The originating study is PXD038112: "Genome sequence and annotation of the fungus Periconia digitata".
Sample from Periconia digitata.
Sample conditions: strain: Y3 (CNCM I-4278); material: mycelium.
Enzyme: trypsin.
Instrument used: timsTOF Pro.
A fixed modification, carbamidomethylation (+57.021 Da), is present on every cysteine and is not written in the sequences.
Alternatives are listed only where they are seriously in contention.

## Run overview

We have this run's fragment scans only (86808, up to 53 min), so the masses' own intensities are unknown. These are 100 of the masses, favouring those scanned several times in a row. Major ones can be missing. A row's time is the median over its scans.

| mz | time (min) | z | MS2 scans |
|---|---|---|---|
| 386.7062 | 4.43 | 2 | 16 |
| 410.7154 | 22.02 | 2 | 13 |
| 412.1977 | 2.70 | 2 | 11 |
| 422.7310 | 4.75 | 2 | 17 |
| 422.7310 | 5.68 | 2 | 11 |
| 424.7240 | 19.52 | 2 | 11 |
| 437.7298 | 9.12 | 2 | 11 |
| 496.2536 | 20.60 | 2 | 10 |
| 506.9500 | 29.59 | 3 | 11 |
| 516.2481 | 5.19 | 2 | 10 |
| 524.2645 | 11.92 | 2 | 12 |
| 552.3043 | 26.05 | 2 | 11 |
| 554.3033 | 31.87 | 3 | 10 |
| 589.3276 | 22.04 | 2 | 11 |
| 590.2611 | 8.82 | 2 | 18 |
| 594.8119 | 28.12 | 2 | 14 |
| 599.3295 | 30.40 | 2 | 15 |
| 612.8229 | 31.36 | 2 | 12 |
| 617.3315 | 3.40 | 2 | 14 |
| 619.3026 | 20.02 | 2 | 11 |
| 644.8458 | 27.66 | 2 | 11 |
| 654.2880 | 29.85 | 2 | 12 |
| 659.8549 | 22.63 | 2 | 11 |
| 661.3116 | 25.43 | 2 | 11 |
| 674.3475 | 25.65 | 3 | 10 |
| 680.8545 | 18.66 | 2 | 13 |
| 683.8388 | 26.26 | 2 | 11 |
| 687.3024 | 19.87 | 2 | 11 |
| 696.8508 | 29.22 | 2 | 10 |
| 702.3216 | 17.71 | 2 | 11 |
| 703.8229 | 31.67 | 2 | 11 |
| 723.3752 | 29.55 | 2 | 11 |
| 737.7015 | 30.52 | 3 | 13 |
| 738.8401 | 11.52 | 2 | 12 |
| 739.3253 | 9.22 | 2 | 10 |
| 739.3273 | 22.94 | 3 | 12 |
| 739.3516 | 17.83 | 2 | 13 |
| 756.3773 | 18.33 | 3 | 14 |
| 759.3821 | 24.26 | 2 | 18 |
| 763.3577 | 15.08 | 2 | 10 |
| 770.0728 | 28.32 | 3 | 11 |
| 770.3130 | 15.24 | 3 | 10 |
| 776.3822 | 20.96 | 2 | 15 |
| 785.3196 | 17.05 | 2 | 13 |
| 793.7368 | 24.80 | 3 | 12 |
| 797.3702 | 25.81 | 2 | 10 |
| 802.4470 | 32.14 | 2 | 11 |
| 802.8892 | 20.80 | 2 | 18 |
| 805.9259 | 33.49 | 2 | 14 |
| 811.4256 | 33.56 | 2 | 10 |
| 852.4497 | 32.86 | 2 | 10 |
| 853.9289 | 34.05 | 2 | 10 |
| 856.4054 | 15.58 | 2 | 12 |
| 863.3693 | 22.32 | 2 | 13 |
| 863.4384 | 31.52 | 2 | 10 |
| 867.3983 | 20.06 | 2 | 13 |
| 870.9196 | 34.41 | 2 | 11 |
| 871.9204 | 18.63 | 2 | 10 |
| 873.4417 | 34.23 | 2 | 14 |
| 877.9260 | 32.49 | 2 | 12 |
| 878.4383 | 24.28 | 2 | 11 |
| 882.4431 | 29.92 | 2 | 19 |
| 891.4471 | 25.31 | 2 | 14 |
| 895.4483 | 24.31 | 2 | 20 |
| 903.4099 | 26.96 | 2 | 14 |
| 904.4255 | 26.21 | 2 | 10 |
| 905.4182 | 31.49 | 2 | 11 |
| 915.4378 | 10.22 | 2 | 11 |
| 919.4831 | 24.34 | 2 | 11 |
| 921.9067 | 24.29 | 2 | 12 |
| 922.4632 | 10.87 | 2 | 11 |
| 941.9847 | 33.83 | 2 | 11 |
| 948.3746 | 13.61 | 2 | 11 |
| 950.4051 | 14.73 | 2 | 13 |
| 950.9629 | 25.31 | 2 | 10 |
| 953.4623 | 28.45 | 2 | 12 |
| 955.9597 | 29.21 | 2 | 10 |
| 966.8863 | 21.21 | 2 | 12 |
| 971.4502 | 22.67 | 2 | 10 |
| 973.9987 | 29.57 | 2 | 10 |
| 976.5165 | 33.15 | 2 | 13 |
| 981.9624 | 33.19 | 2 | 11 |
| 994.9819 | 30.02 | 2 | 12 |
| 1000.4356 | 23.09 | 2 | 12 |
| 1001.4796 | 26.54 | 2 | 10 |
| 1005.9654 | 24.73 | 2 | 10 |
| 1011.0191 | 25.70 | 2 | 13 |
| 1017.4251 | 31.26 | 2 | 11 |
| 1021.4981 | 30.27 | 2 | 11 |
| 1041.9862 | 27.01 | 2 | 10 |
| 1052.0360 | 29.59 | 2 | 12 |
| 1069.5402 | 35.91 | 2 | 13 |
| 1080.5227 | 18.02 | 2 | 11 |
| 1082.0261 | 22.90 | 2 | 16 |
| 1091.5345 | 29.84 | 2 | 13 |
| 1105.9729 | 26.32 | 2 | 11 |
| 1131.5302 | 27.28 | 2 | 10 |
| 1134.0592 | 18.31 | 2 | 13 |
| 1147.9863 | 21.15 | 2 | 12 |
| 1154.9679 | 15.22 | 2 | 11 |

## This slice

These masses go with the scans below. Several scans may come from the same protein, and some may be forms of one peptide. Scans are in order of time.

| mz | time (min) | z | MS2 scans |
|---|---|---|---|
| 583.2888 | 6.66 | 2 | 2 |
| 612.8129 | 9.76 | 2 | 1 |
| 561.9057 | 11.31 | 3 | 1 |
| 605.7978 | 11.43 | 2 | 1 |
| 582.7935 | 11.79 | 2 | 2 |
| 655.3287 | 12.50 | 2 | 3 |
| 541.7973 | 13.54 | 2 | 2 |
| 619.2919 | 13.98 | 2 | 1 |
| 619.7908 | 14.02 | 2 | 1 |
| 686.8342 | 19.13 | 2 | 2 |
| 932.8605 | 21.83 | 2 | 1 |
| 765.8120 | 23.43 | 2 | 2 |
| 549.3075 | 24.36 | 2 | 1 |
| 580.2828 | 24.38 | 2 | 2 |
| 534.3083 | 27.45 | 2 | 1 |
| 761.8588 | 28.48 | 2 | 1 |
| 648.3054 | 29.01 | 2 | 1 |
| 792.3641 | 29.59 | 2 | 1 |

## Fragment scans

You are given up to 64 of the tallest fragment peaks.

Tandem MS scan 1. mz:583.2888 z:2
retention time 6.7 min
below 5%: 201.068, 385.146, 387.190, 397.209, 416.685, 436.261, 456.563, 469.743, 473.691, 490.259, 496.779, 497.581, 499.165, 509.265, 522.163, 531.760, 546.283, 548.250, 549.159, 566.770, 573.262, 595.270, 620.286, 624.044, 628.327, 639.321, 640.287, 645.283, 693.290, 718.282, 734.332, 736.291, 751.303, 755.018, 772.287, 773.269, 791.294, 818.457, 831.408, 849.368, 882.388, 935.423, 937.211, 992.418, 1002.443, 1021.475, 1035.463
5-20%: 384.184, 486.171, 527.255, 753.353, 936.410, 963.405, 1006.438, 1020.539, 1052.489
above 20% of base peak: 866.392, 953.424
Peptide: IVSNNEQYAK
Est. probability: 90%
From: Nucleolar protein 56 (PDIGIT_LOCUS11632, A0A9W4UQI1)
What each peak is:
ion	m/z
y8	953.42
y7	866.39
y8-NH3	936.41
y9	1052.49
b4-NH3	397.21
y8-H2O	935.42
b6-H2O	639.32
y4	509.27
y7-NH3	849.37
b9-NH3	1002.44
y9-NH3	1035.46
b6-NH3	640.29

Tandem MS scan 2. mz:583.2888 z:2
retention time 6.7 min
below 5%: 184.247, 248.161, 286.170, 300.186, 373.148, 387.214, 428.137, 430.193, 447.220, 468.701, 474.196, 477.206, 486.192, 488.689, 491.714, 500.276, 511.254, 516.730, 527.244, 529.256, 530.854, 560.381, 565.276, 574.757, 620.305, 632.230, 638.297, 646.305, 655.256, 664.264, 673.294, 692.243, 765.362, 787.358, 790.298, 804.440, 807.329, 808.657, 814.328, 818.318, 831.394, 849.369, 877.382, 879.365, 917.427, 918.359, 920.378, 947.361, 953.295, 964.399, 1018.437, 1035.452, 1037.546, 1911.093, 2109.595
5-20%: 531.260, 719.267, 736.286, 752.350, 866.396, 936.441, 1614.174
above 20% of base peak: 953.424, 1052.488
Same precursor as scan 1 and at about the same time. Recurring here: that scan's y7, y8 and y9.
Peptide: IVSNNEQYAK
Est. probability: 90%
From: Nucleolar protein 56 (PDIGIT_LOCUS11632, A0A9W4UQI1)
What each peak is:
ion	m/z
y8	953.42
y9	1052.49
y7	866.40
y6	752.35
y9-NH3	1035.45
y7-NH3	849.37
internal-NNEQ	486.19
y5-H2O	620.31
y8-NH3(2+)	468.70
b3	300.19
b5-NH3	511.25

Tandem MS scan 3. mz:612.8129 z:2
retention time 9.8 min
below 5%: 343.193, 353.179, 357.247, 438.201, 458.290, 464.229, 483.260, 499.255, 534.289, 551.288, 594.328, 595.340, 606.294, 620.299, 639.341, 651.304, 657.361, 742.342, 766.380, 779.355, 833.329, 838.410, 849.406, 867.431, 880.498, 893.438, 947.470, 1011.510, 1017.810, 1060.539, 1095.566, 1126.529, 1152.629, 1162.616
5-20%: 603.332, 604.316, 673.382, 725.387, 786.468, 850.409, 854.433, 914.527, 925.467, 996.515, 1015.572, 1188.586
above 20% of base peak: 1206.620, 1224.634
Peptide: EVAAEELHQAK
Est. probability: 99%
From: Outer spore wall protein RRT8 (PDIGIT_LOCUS10841, A0A9W4UK96)
What each peak is:
ion	m/z
y9	996.52
y6	725.39
y8	925.47
y7	854.43
y10	1095.57
y4	483.26
b7	742.34
b4-H2O	353.18

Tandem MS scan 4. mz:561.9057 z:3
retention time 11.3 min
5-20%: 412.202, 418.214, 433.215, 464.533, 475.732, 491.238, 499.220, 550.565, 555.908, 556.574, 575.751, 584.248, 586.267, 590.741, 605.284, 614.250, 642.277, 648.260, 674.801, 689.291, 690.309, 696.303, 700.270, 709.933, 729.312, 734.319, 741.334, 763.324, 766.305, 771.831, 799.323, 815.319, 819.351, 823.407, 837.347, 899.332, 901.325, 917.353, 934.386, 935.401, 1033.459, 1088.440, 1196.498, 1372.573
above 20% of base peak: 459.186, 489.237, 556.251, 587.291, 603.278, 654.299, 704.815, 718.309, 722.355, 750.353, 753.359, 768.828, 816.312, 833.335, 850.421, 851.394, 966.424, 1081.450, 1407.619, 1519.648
Peptide: FERPGYTDDNAQDR
Est. probability: 90%
From: Pex19-domain-containing protein (PDIGIT_LOCUS11522, A0A9W4UMG3)
What each peak is:
ion	m/z
b6	750.35
y7	833.34
y6	718.31
y5	603.28
b9	1081.45
y13-NH3	1519.65
b5	587.29
b8	966.42
y13(2+)	768.83
b7	851.39
y12	1407.62
y4	489.24
y7-NH3	816.31
y8-NH3(2+)	459.19
a6	722.36
y8	934.39
y7-H2O	815.32
p-H2O(3+)	555.91
y8-NH3	917.35
b3	433.22
b12-NH3(2+)	689.29
a7	823.41

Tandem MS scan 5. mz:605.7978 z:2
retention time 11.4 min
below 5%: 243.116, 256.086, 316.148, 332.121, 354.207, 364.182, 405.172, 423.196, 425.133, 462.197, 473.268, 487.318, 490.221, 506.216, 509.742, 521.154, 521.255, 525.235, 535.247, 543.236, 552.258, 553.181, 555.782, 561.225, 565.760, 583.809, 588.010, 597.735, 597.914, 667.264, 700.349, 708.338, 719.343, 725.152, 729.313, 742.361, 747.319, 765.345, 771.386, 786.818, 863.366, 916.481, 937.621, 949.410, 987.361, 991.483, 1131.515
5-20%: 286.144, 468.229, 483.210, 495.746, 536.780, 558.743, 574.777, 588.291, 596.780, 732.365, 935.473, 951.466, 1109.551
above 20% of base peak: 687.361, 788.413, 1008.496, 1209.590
Peptide: TTGYTVDTQPK
Est. probability: 99%
From: Rhodopsin domain-containing protein (PDIGIT_LOCUS1690, A0A9W4XE90)
What each peak is:
ion	m/z
y9	1008.50
y7	788.41
y6	687.36
y5	588.29
p-H2O(2+)	596.78
y9-H2O(2+)	495.75
y8	951.47
y10	1109.55
y5-NH3(2+)	286.14
y9-NH3	991.48
y7-NH3	771.39
b9-H2O	949.41
b5-H2O	506.22
internal-YTV	364.18
y4	473.27
b4-H2O	405.17
internal-TVD	316.15

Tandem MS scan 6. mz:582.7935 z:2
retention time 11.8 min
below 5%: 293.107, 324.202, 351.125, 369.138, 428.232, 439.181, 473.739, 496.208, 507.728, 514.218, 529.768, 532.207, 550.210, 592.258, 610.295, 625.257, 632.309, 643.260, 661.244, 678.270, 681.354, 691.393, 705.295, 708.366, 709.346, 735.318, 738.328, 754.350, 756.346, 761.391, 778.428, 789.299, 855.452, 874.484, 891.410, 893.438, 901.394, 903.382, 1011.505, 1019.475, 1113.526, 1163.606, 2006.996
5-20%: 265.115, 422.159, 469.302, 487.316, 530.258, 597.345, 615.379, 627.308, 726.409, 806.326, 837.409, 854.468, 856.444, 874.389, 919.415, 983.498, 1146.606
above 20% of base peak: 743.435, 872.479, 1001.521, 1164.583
Peptide: YEEQQQLVK
Est. probability: 99%
From: Pex19-domain-containing protein (PDIGIT_LOCUS11522, A0A9W4UMG3)
What each peak is:
ion	m/z
y7	872.48
y6	743.44
y8	1001.52
p	1164.58
y7-H2O	854.47
y8-H2O	983.50
y5	615.38
y4	487.32
a2	265.12
y6-NH3	726.41
b7	919.42
b6	806.33
b3	422.16
b6-NH3	789.30
b4-H2O	532.21
b5-NH3	661.24
b2	293.11
b4	550.21
a7	891.41
y7-NH3	855.45
b5	678.27
y7-NH3(2+)	428.23
b7-H2O	901.39

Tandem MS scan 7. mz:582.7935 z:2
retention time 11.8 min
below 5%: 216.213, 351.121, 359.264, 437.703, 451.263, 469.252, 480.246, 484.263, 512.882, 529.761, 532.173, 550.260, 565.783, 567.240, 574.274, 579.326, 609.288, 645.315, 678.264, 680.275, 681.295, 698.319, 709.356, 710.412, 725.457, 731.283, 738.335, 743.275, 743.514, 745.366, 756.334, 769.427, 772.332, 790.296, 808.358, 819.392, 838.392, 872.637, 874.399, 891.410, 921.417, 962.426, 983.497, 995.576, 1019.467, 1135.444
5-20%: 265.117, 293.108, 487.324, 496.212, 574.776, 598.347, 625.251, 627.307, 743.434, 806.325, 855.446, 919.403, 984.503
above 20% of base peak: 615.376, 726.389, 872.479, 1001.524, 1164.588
The same precursor as scan 6 and at about the same time. Recurring here: that scan's b5, b6, b7, y4, y5, y6, y7 and y8.
Peptide: YEEQQQLVK
Est. probability: 99%
From: Pex19-domain-containing protein (PDIGIT_LOCUS11522, A0A9W4UMG3)
What each peak is:
ion	m/z
y7	872.48
y5	615.38
y8	1001.52
y6	743.43
y7-NH3	855.45
y4	487.32
y8-NH3	984.50
b6	806.33
a2	265.12
b2	293.11
y5-NH3	598.35
b7	919.40
b5	678.26
y8-H2O	983.50
p-NH3(2+)	574.27
y3	359.26
a7	891.41

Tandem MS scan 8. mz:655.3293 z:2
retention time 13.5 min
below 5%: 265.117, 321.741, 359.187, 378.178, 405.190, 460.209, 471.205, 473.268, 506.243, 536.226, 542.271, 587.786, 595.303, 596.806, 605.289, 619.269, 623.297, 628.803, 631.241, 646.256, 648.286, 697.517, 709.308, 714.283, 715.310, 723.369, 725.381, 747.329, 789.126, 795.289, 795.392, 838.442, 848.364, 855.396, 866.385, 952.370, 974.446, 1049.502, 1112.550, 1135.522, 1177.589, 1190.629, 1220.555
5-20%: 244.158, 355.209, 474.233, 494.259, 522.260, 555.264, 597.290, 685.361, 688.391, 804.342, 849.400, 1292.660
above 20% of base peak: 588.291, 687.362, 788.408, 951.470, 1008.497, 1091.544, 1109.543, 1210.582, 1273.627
Against scan 5, the neutral mass is about 99.06 Da heavier. Shared peaks include scan 5's y4, y5, y6, y7, y8, y9 and y10.
Peptide: VTTGYTVDTQPK
Est. probability: 99%
From: Rhodopsin domain-containing protein (PDIGIT_LOCUS1690, A0A9W4XE90)
What each peak is:
ion	m/z
y7	788.41
y9	1008.50
y10	1109.54
y11	1210.58
y8	951.47
y5	588.29
y6	687.36
y11-NH3(2+)	597.29
b4	359.19
y4	473.27
b6	623.30
a6	595.30
internal-YT	265.12
b6-H2O	605.29

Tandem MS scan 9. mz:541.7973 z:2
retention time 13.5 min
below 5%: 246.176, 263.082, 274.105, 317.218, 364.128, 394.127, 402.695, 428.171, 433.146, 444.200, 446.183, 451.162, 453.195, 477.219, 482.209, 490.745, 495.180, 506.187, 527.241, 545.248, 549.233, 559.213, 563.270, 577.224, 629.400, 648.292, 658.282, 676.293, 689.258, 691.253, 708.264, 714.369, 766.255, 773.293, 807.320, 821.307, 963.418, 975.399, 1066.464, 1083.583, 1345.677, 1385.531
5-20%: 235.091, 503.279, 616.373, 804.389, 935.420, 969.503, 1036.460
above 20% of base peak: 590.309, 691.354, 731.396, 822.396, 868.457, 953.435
Peptide: LTHDLSQLR
Est. probability: 65%
Not ruled out: anything else 35%
From: Uncharacterized protein (PDIGIT_LOCUS3690, A0A9W4U9I4), if the peptide is right
What each peak is:
ion	m/z
y7	868.46
y6	731.40
y8	969.50
y5	616.37
y6-NH3	714.37
Probable second peptide in the scan: MMMTSGEAVK/2 at m/z 542.74, with y3 317.22, b3 394.13, b4 495.18, y5 503.28

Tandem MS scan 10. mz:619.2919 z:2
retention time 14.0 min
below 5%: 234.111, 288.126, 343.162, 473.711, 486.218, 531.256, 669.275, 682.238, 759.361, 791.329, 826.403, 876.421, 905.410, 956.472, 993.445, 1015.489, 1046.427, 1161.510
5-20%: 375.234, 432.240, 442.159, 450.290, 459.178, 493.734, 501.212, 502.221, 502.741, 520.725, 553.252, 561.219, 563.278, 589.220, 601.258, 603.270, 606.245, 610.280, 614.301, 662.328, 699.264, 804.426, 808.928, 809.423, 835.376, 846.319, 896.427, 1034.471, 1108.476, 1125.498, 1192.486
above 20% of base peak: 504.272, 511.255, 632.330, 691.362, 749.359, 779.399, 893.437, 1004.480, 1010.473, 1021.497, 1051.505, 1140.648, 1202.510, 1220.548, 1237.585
Peptide: SEQNFQESIR
Est. probability: 99%
From: Pex19-domain-containing protein (PDIGIT_LOCUS11522, A0A9W4UMG3)
What each peak is:
ion	m/z
y7	893.44
y5	632.33
y6	779.40
y8	1021.50
y4	504.27
y8(2+)	511.26
y8-NH3	1004.48
y8-NH3(2+)	502.74
p-H2O(2+)	610.28
b5	606.25
b5-NH3	589.22
b4	459.18
y3	375.23
b7-NH3	846.32
b4-NH3	442.16
y7-NH3	876.42
b9-NH3	1046.43

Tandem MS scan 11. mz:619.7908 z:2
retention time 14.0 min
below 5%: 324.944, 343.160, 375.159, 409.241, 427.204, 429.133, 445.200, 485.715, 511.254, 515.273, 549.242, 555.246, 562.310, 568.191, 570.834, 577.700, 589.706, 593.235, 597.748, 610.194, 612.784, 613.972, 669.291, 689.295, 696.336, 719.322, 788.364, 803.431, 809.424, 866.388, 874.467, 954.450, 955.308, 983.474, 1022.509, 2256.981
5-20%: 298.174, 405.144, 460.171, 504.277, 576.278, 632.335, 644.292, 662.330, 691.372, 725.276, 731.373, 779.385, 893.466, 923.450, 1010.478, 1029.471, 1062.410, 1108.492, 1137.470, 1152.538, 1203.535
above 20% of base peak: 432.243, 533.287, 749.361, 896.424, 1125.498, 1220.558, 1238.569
Peptide: IDNFSETPTSK
Est. probability: 99%
From: Nucleolar protein 56 (PDIGIT_LOCUS11632, A0A9W4UQI1)
What each peak is:
ion	m/z
y7	749.36
y10	1125.50
y8	896.42
y5	533.29
y4	432.24
y6	662.33
y9	1010.48
y10-NH3	1108.49
y5-H2O	515.27
b3	343.16

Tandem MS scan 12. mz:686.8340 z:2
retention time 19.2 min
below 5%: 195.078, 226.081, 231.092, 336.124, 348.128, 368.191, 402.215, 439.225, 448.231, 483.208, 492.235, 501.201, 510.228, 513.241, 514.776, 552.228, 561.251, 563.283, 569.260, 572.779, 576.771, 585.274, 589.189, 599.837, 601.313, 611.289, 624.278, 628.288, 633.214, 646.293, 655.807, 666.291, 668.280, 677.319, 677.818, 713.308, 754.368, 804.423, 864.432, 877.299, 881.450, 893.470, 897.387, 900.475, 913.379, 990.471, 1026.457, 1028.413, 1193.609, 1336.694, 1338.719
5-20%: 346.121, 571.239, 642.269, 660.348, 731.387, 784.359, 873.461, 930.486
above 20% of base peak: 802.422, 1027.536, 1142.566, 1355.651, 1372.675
Peptide: TEDPGAAAAEDVVK
Est. probability: 99%
From: Nucleolar protein 56 (PDIGIT_LOCUS11632, A0A9W4UQI1)
What each peak is:
ion	m/z
y11	1027.54
y12	1142.57
y8	802.42
y7	731.39
y10	930.49
y6	660.35
y9	873.46
b3	346.12
b9	784.36
b7	642.27
b6	571.24
b8	713.31
p-H2O(2+)	677.82
b11	1028.41
internal-PGAAAA	439.23
y12-NH3(2+)	563.28
internal-PGAAA	368.19
b2	231.09
b10	913.38

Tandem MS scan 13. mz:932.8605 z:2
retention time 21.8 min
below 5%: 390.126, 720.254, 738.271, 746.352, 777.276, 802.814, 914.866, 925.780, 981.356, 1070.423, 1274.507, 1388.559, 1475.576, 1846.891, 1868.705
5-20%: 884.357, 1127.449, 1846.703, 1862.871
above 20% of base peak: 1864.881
Peptide: EMESGGFGGEGSDEDFSK
Est. probability: 90%
From: Pex19-domain-containing protein (PDIGIT_LOCUS11522, A0A9W4UMG3)
What each peak is:
ion	m/z
y8	884.36
y11	1127.45
b7	738.27
y16(2+)	802.81
y10	1070.42
y15	1475.58
b8-H2O	777.28
y12	1274.51
b3	390.13
b7-H2O	720.25
b10	981.36
y14	1388.56

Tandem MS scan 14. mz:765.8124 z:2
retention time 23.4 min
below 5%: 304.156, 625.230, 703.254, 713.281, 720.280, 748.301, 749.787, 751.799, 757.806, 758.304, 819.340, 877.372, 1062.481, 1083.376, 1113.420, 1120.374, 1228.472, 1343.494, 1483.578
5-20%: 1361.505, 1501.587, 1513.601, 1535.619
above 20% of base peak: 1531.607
Peptide: unknown

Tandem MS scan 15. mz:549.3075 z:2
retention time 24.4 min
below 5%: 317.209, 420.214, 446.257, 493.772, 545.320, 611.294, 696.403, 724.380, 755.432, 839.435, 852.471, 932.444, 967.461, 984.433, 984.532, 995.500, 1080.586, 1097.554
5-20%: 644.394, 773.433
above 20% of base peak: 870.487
Peptide: LNPEVVEGLK
Est. probability: 99%
From: Uncharacterized protein (PDIGIT_LOCUS3690, A0A9W4U9I4)
What each peak is:
ion	m/z
y8	870.49
y7	773.43
y6	644.39
y9	984.53
y5	545.32
y4	446.26
y7-H2O	755.43
y8-H2O	852.47

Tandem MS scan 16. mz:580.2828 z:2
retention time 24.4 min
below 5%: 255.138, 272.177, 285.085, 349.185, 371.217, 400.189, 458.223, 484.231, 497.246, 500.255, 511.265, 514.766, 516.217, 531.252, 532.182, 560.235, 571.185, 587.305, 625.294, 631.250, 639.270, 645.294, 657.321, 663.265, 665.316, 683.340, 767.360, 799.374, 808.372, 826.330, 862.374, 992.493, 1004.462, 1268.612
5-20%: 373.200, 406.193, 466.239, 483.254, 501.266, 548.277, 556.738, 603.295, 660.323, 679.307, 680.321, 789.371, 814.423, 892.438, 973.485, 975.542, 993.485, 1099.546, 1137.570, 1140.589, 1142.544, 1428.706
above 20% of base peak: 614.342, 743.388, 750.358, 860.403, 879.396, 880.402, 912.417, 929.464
Peptide: WLAEGDIAER
Est. probability: 70%
Not ruled out: anything else 30%
From: CDP-diacylglycerol--inositol 3-phosphatidyltransferase (PDIGIT_LOCUS9558, A0A9W4UH67), if the peptide is right
What each peak is:
ion	m/z
y8	860.40
y9	973.49
y6	660.32
y7	789.37
y5	603.30
b7-H2O	767.36
b4	500.26
a2	272.18

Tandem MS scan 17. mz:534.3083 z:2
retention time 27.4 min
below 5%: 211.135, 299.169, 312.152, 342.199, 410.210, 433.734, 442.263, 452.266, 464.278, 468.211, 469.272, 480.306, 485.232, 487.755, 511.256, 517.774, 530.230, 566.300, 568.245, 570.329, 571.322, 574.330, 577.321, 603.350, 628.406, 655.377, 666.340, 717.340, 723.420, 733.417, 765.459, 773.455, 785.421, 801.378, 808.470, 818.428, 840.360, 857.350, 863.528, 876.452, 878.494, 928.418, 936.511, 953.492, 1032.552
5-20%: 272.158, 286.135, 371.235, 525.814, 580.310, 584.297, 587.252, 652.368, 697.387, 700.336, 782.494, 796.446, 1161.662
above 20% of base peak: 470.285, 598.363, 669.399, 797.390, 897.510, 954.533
Peptide: LGDLAQVVPR
Est. probability: 99%
From: Uncharacterized protein (PDIGIT_LOCUS3690, A0A9W4U9I4)
What each peak is:
ion	m/z
y6	669.40
y5	598.36
y9	954.53
y8	897.51
y3	371.24
y7	782.49
b3	286.14
y6-NH3	652.37
b8	796.45
b7	697.39
b6-H2O	580.31
y7-NH3	765.46
y9-H2O	936.51
internal-AQV	299.17

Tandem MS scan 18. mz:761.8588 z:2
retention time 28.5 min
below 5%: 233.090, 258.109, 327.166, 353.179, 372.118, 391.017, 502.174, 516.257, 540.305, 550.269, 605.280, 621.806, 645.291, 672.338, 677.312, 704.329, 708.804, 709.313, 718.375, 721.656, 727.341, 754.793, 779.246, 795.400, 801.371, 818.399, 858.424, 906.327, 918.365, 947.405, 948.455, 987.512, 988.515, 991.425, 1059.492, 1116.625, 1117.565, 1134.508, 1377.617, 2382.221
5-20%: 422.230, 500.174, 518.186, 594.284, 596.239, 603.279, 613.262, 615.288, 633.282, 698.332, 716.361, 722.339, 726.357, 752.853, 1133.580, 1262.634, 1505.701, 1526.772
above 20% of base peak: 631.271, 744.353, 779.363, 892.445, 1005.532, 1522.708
Peptide: EMEQLLGQGDFQK
Est. probability: 99%
From: Pex19-domain-containing protein (PDIGIT_LOCUS11522, A0A9W4UMG3)
What each peak is:
ion	m/z
y7	779.36
p	1522.71
y8	892.45
b6	744.35
b5	631.27
y9	1005.53
b5-H2O	613.26
y5	594.28
y10	1133.58
y11	1262.63
b4-H2O	500.17
b4	518.19
y6	722.34
a6	716.36
y3	422.23
a5	603.28
p-H2O(2+)	752.85
y9-NH3	988.52
b7	801.37
y6-H2O	704.33
y9-H2O	987.51
b3-H2O	372.12
a2	233.09

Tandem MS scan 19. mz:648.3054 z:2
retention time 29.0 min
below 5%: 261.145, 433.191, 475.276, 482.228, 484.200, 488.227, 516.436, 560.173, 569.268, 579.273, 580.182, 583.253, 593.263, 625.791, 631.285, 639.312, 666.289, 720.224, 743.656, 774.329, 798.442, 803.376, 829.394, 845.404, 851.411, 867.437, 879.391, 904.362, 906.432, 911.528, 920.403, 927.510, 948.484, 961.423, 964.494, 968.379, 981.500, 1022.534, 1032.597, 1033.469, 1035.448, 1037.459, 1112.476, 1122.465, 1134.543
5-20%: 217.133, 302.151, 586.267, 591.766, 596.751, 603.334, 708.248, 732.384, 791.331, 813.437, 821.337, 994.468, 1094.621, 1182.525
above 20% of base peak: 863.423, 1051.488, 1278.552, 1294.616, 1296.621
Peptide: LMGMMEQLTNK
Est. probability: 99%
From: Pex19-domain-containing protein (PDIGIT_LOCUS11522, A0A9W4UMG3)
What each peak is:
ion	m/z
y9	1051.49
y7	863.42
y6	732.38
y10	1182.53
y10(2+)	591.77
y8	994.47
b7	821.34
b3	302.15
a2	217.13
b4	433.19
y9-H2O	1033.47
y10-NH3(2+)	583.25

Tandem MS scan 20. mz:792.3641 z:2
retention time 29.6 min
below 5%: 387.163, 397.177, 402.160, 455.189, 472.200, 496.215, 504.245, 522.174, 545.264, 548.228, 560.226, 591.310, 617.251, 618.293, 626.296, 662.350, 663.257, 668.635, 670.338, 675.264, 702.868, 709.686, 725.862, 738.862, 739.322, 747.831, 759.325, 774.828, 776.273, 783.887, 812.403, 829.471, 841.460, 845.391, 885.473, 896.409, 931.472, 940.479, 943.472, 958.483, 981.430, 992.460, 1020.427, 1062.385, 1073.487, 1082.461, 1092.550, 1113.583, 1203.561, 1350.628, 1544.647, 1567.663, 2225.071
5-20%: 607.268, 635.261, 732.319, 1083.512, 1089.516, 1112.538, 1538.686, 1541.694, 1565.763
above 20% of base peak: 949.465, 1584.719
Peptide: LGDGEYPLIDNPSGH
Est. probability: 90%
From: Rhodopsin domain-containing protein (PDIGIT_LOCUS1690, A0A9W4XE90)
What each peak is:
ion	m/z
y9	949.47
a6	607.27
b6	635.26
y10	1112.54
b7	732.32
b9	958.48
y7	739.32
b8	845.39
y4	397.18
b5	472.20
b10	1073.49
y9-H2O	931.47
b6-H2O	617.25
b9-H2O	940.48

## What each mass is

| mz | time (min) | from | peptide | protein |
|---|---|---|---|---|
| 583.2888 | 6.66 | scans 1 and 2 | IVSNNEQYAK | Nucleolar protein 56 (A0A9W4UQI1) |
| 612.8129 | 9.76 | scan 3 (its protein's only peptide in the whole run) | EVAAEELHQAK | Outer spore wall protein RRT8 (A0A9W4UK96) (rests on one peptide) |
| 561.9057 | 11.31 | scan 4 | FERPGYTDDNAQDR | Pex19-domain-containing protein (A0A9W4UMG3) |
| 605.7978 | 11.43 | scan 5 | TTGYTVDTQPK | Rhodopsin domain-containing protein (A0A9W4XE90) |
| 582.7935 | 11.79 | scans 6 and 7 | YEEQQQLVK | Pex19-domain-containing protein (A0A9W4UMG3) |
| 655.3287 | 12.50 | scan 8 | VTTGYTVDTQPK | Rhodopsin domain-containing protein (A0A9W4XE90) |
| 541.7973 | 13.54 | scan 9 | LTHDLSQLR (uncertain) | Uncharacterized protein (A0A9W4U9I4), if the peptide is right |
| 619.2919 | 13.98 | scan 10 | SEQNFQESIR | Pex19-domain-containing protein (A0A9W4UMG3) |
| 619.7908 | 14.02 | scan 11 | IDNFSETPTSK | Nucleolar protein 56 (A0A9W4UQI1) |
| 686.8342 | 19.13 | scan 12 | TEDPGAAAAEDVVK | Nucleolar protein 56 (A0A9W4UQI1) |
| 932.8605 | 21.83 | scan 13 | EMESGGFGGEGSDEDFSK | Pex19-domain-containing protein (A0A9W4UMG3) |
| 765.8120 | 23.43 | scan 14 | not assigned | - |
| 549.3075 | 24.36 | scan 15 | LNPEVVEGLK | Uncharacterized protein (A0A9W4U9I4) |
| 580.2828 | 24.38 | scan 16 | WLAEGDIAER (uncertain) | CDP-diacylglycerol--inositol 3-phosphatidyltransferase (A0A9W4UH67), if the peptide is right |
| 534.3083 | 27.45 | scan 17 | LGDLAQVVPR | Uncharacterized protein (A0A9W4U9I4) |
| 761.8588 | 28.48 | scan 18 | EMEQLLGQGDFQK | Pex19-domain-containing protein (A0A9W4UMG3) |
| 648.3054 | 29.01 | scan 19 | LMGMMEQLTNK | Pex19-domain-containing protein (A0A9W4UMG3) |
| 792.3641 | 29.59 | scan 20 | LGDGEYPLIDNPSGH | Rhodopsin domain-containing protein (A0A9W4XE90) |

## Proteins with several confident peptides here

- Scans 1, 2, 11 and 12: 3 peptides of Nucleolar protein 56 (PDIGIT_LOCUS11632, A0A9W4UQI1). These scans cover residues 210-219, 391-401 and 443-456 of its 502 residues.
- Scans 4, 6, 7, 10, 13, 18 and 19: 6 peptides of Pex19-domain-containing protein (PDIGIT_LOCUS11522, A0A9W4UMG3). These scans cover residues 91-103, 147-156, 188-205, 207-217, 250-258 and 264-277 of its 318 residues.
- Scans 5, 8 and 20: 3 peptides of Rhodopsin domain-containing protein (PDIGIT_LOCUS1690, A0A9W4XE90). These scans cover residues 319-333 and 343-354 of its 356 residues.
- Scans 15 and 17: 2 peptides of Uncharacterized protein (PDIGIT_LOCUS3690, A0A9W4U9I4). These scans cover residues 115-124 and 142-151 of its 165 residues. Scan 9 may belong here too.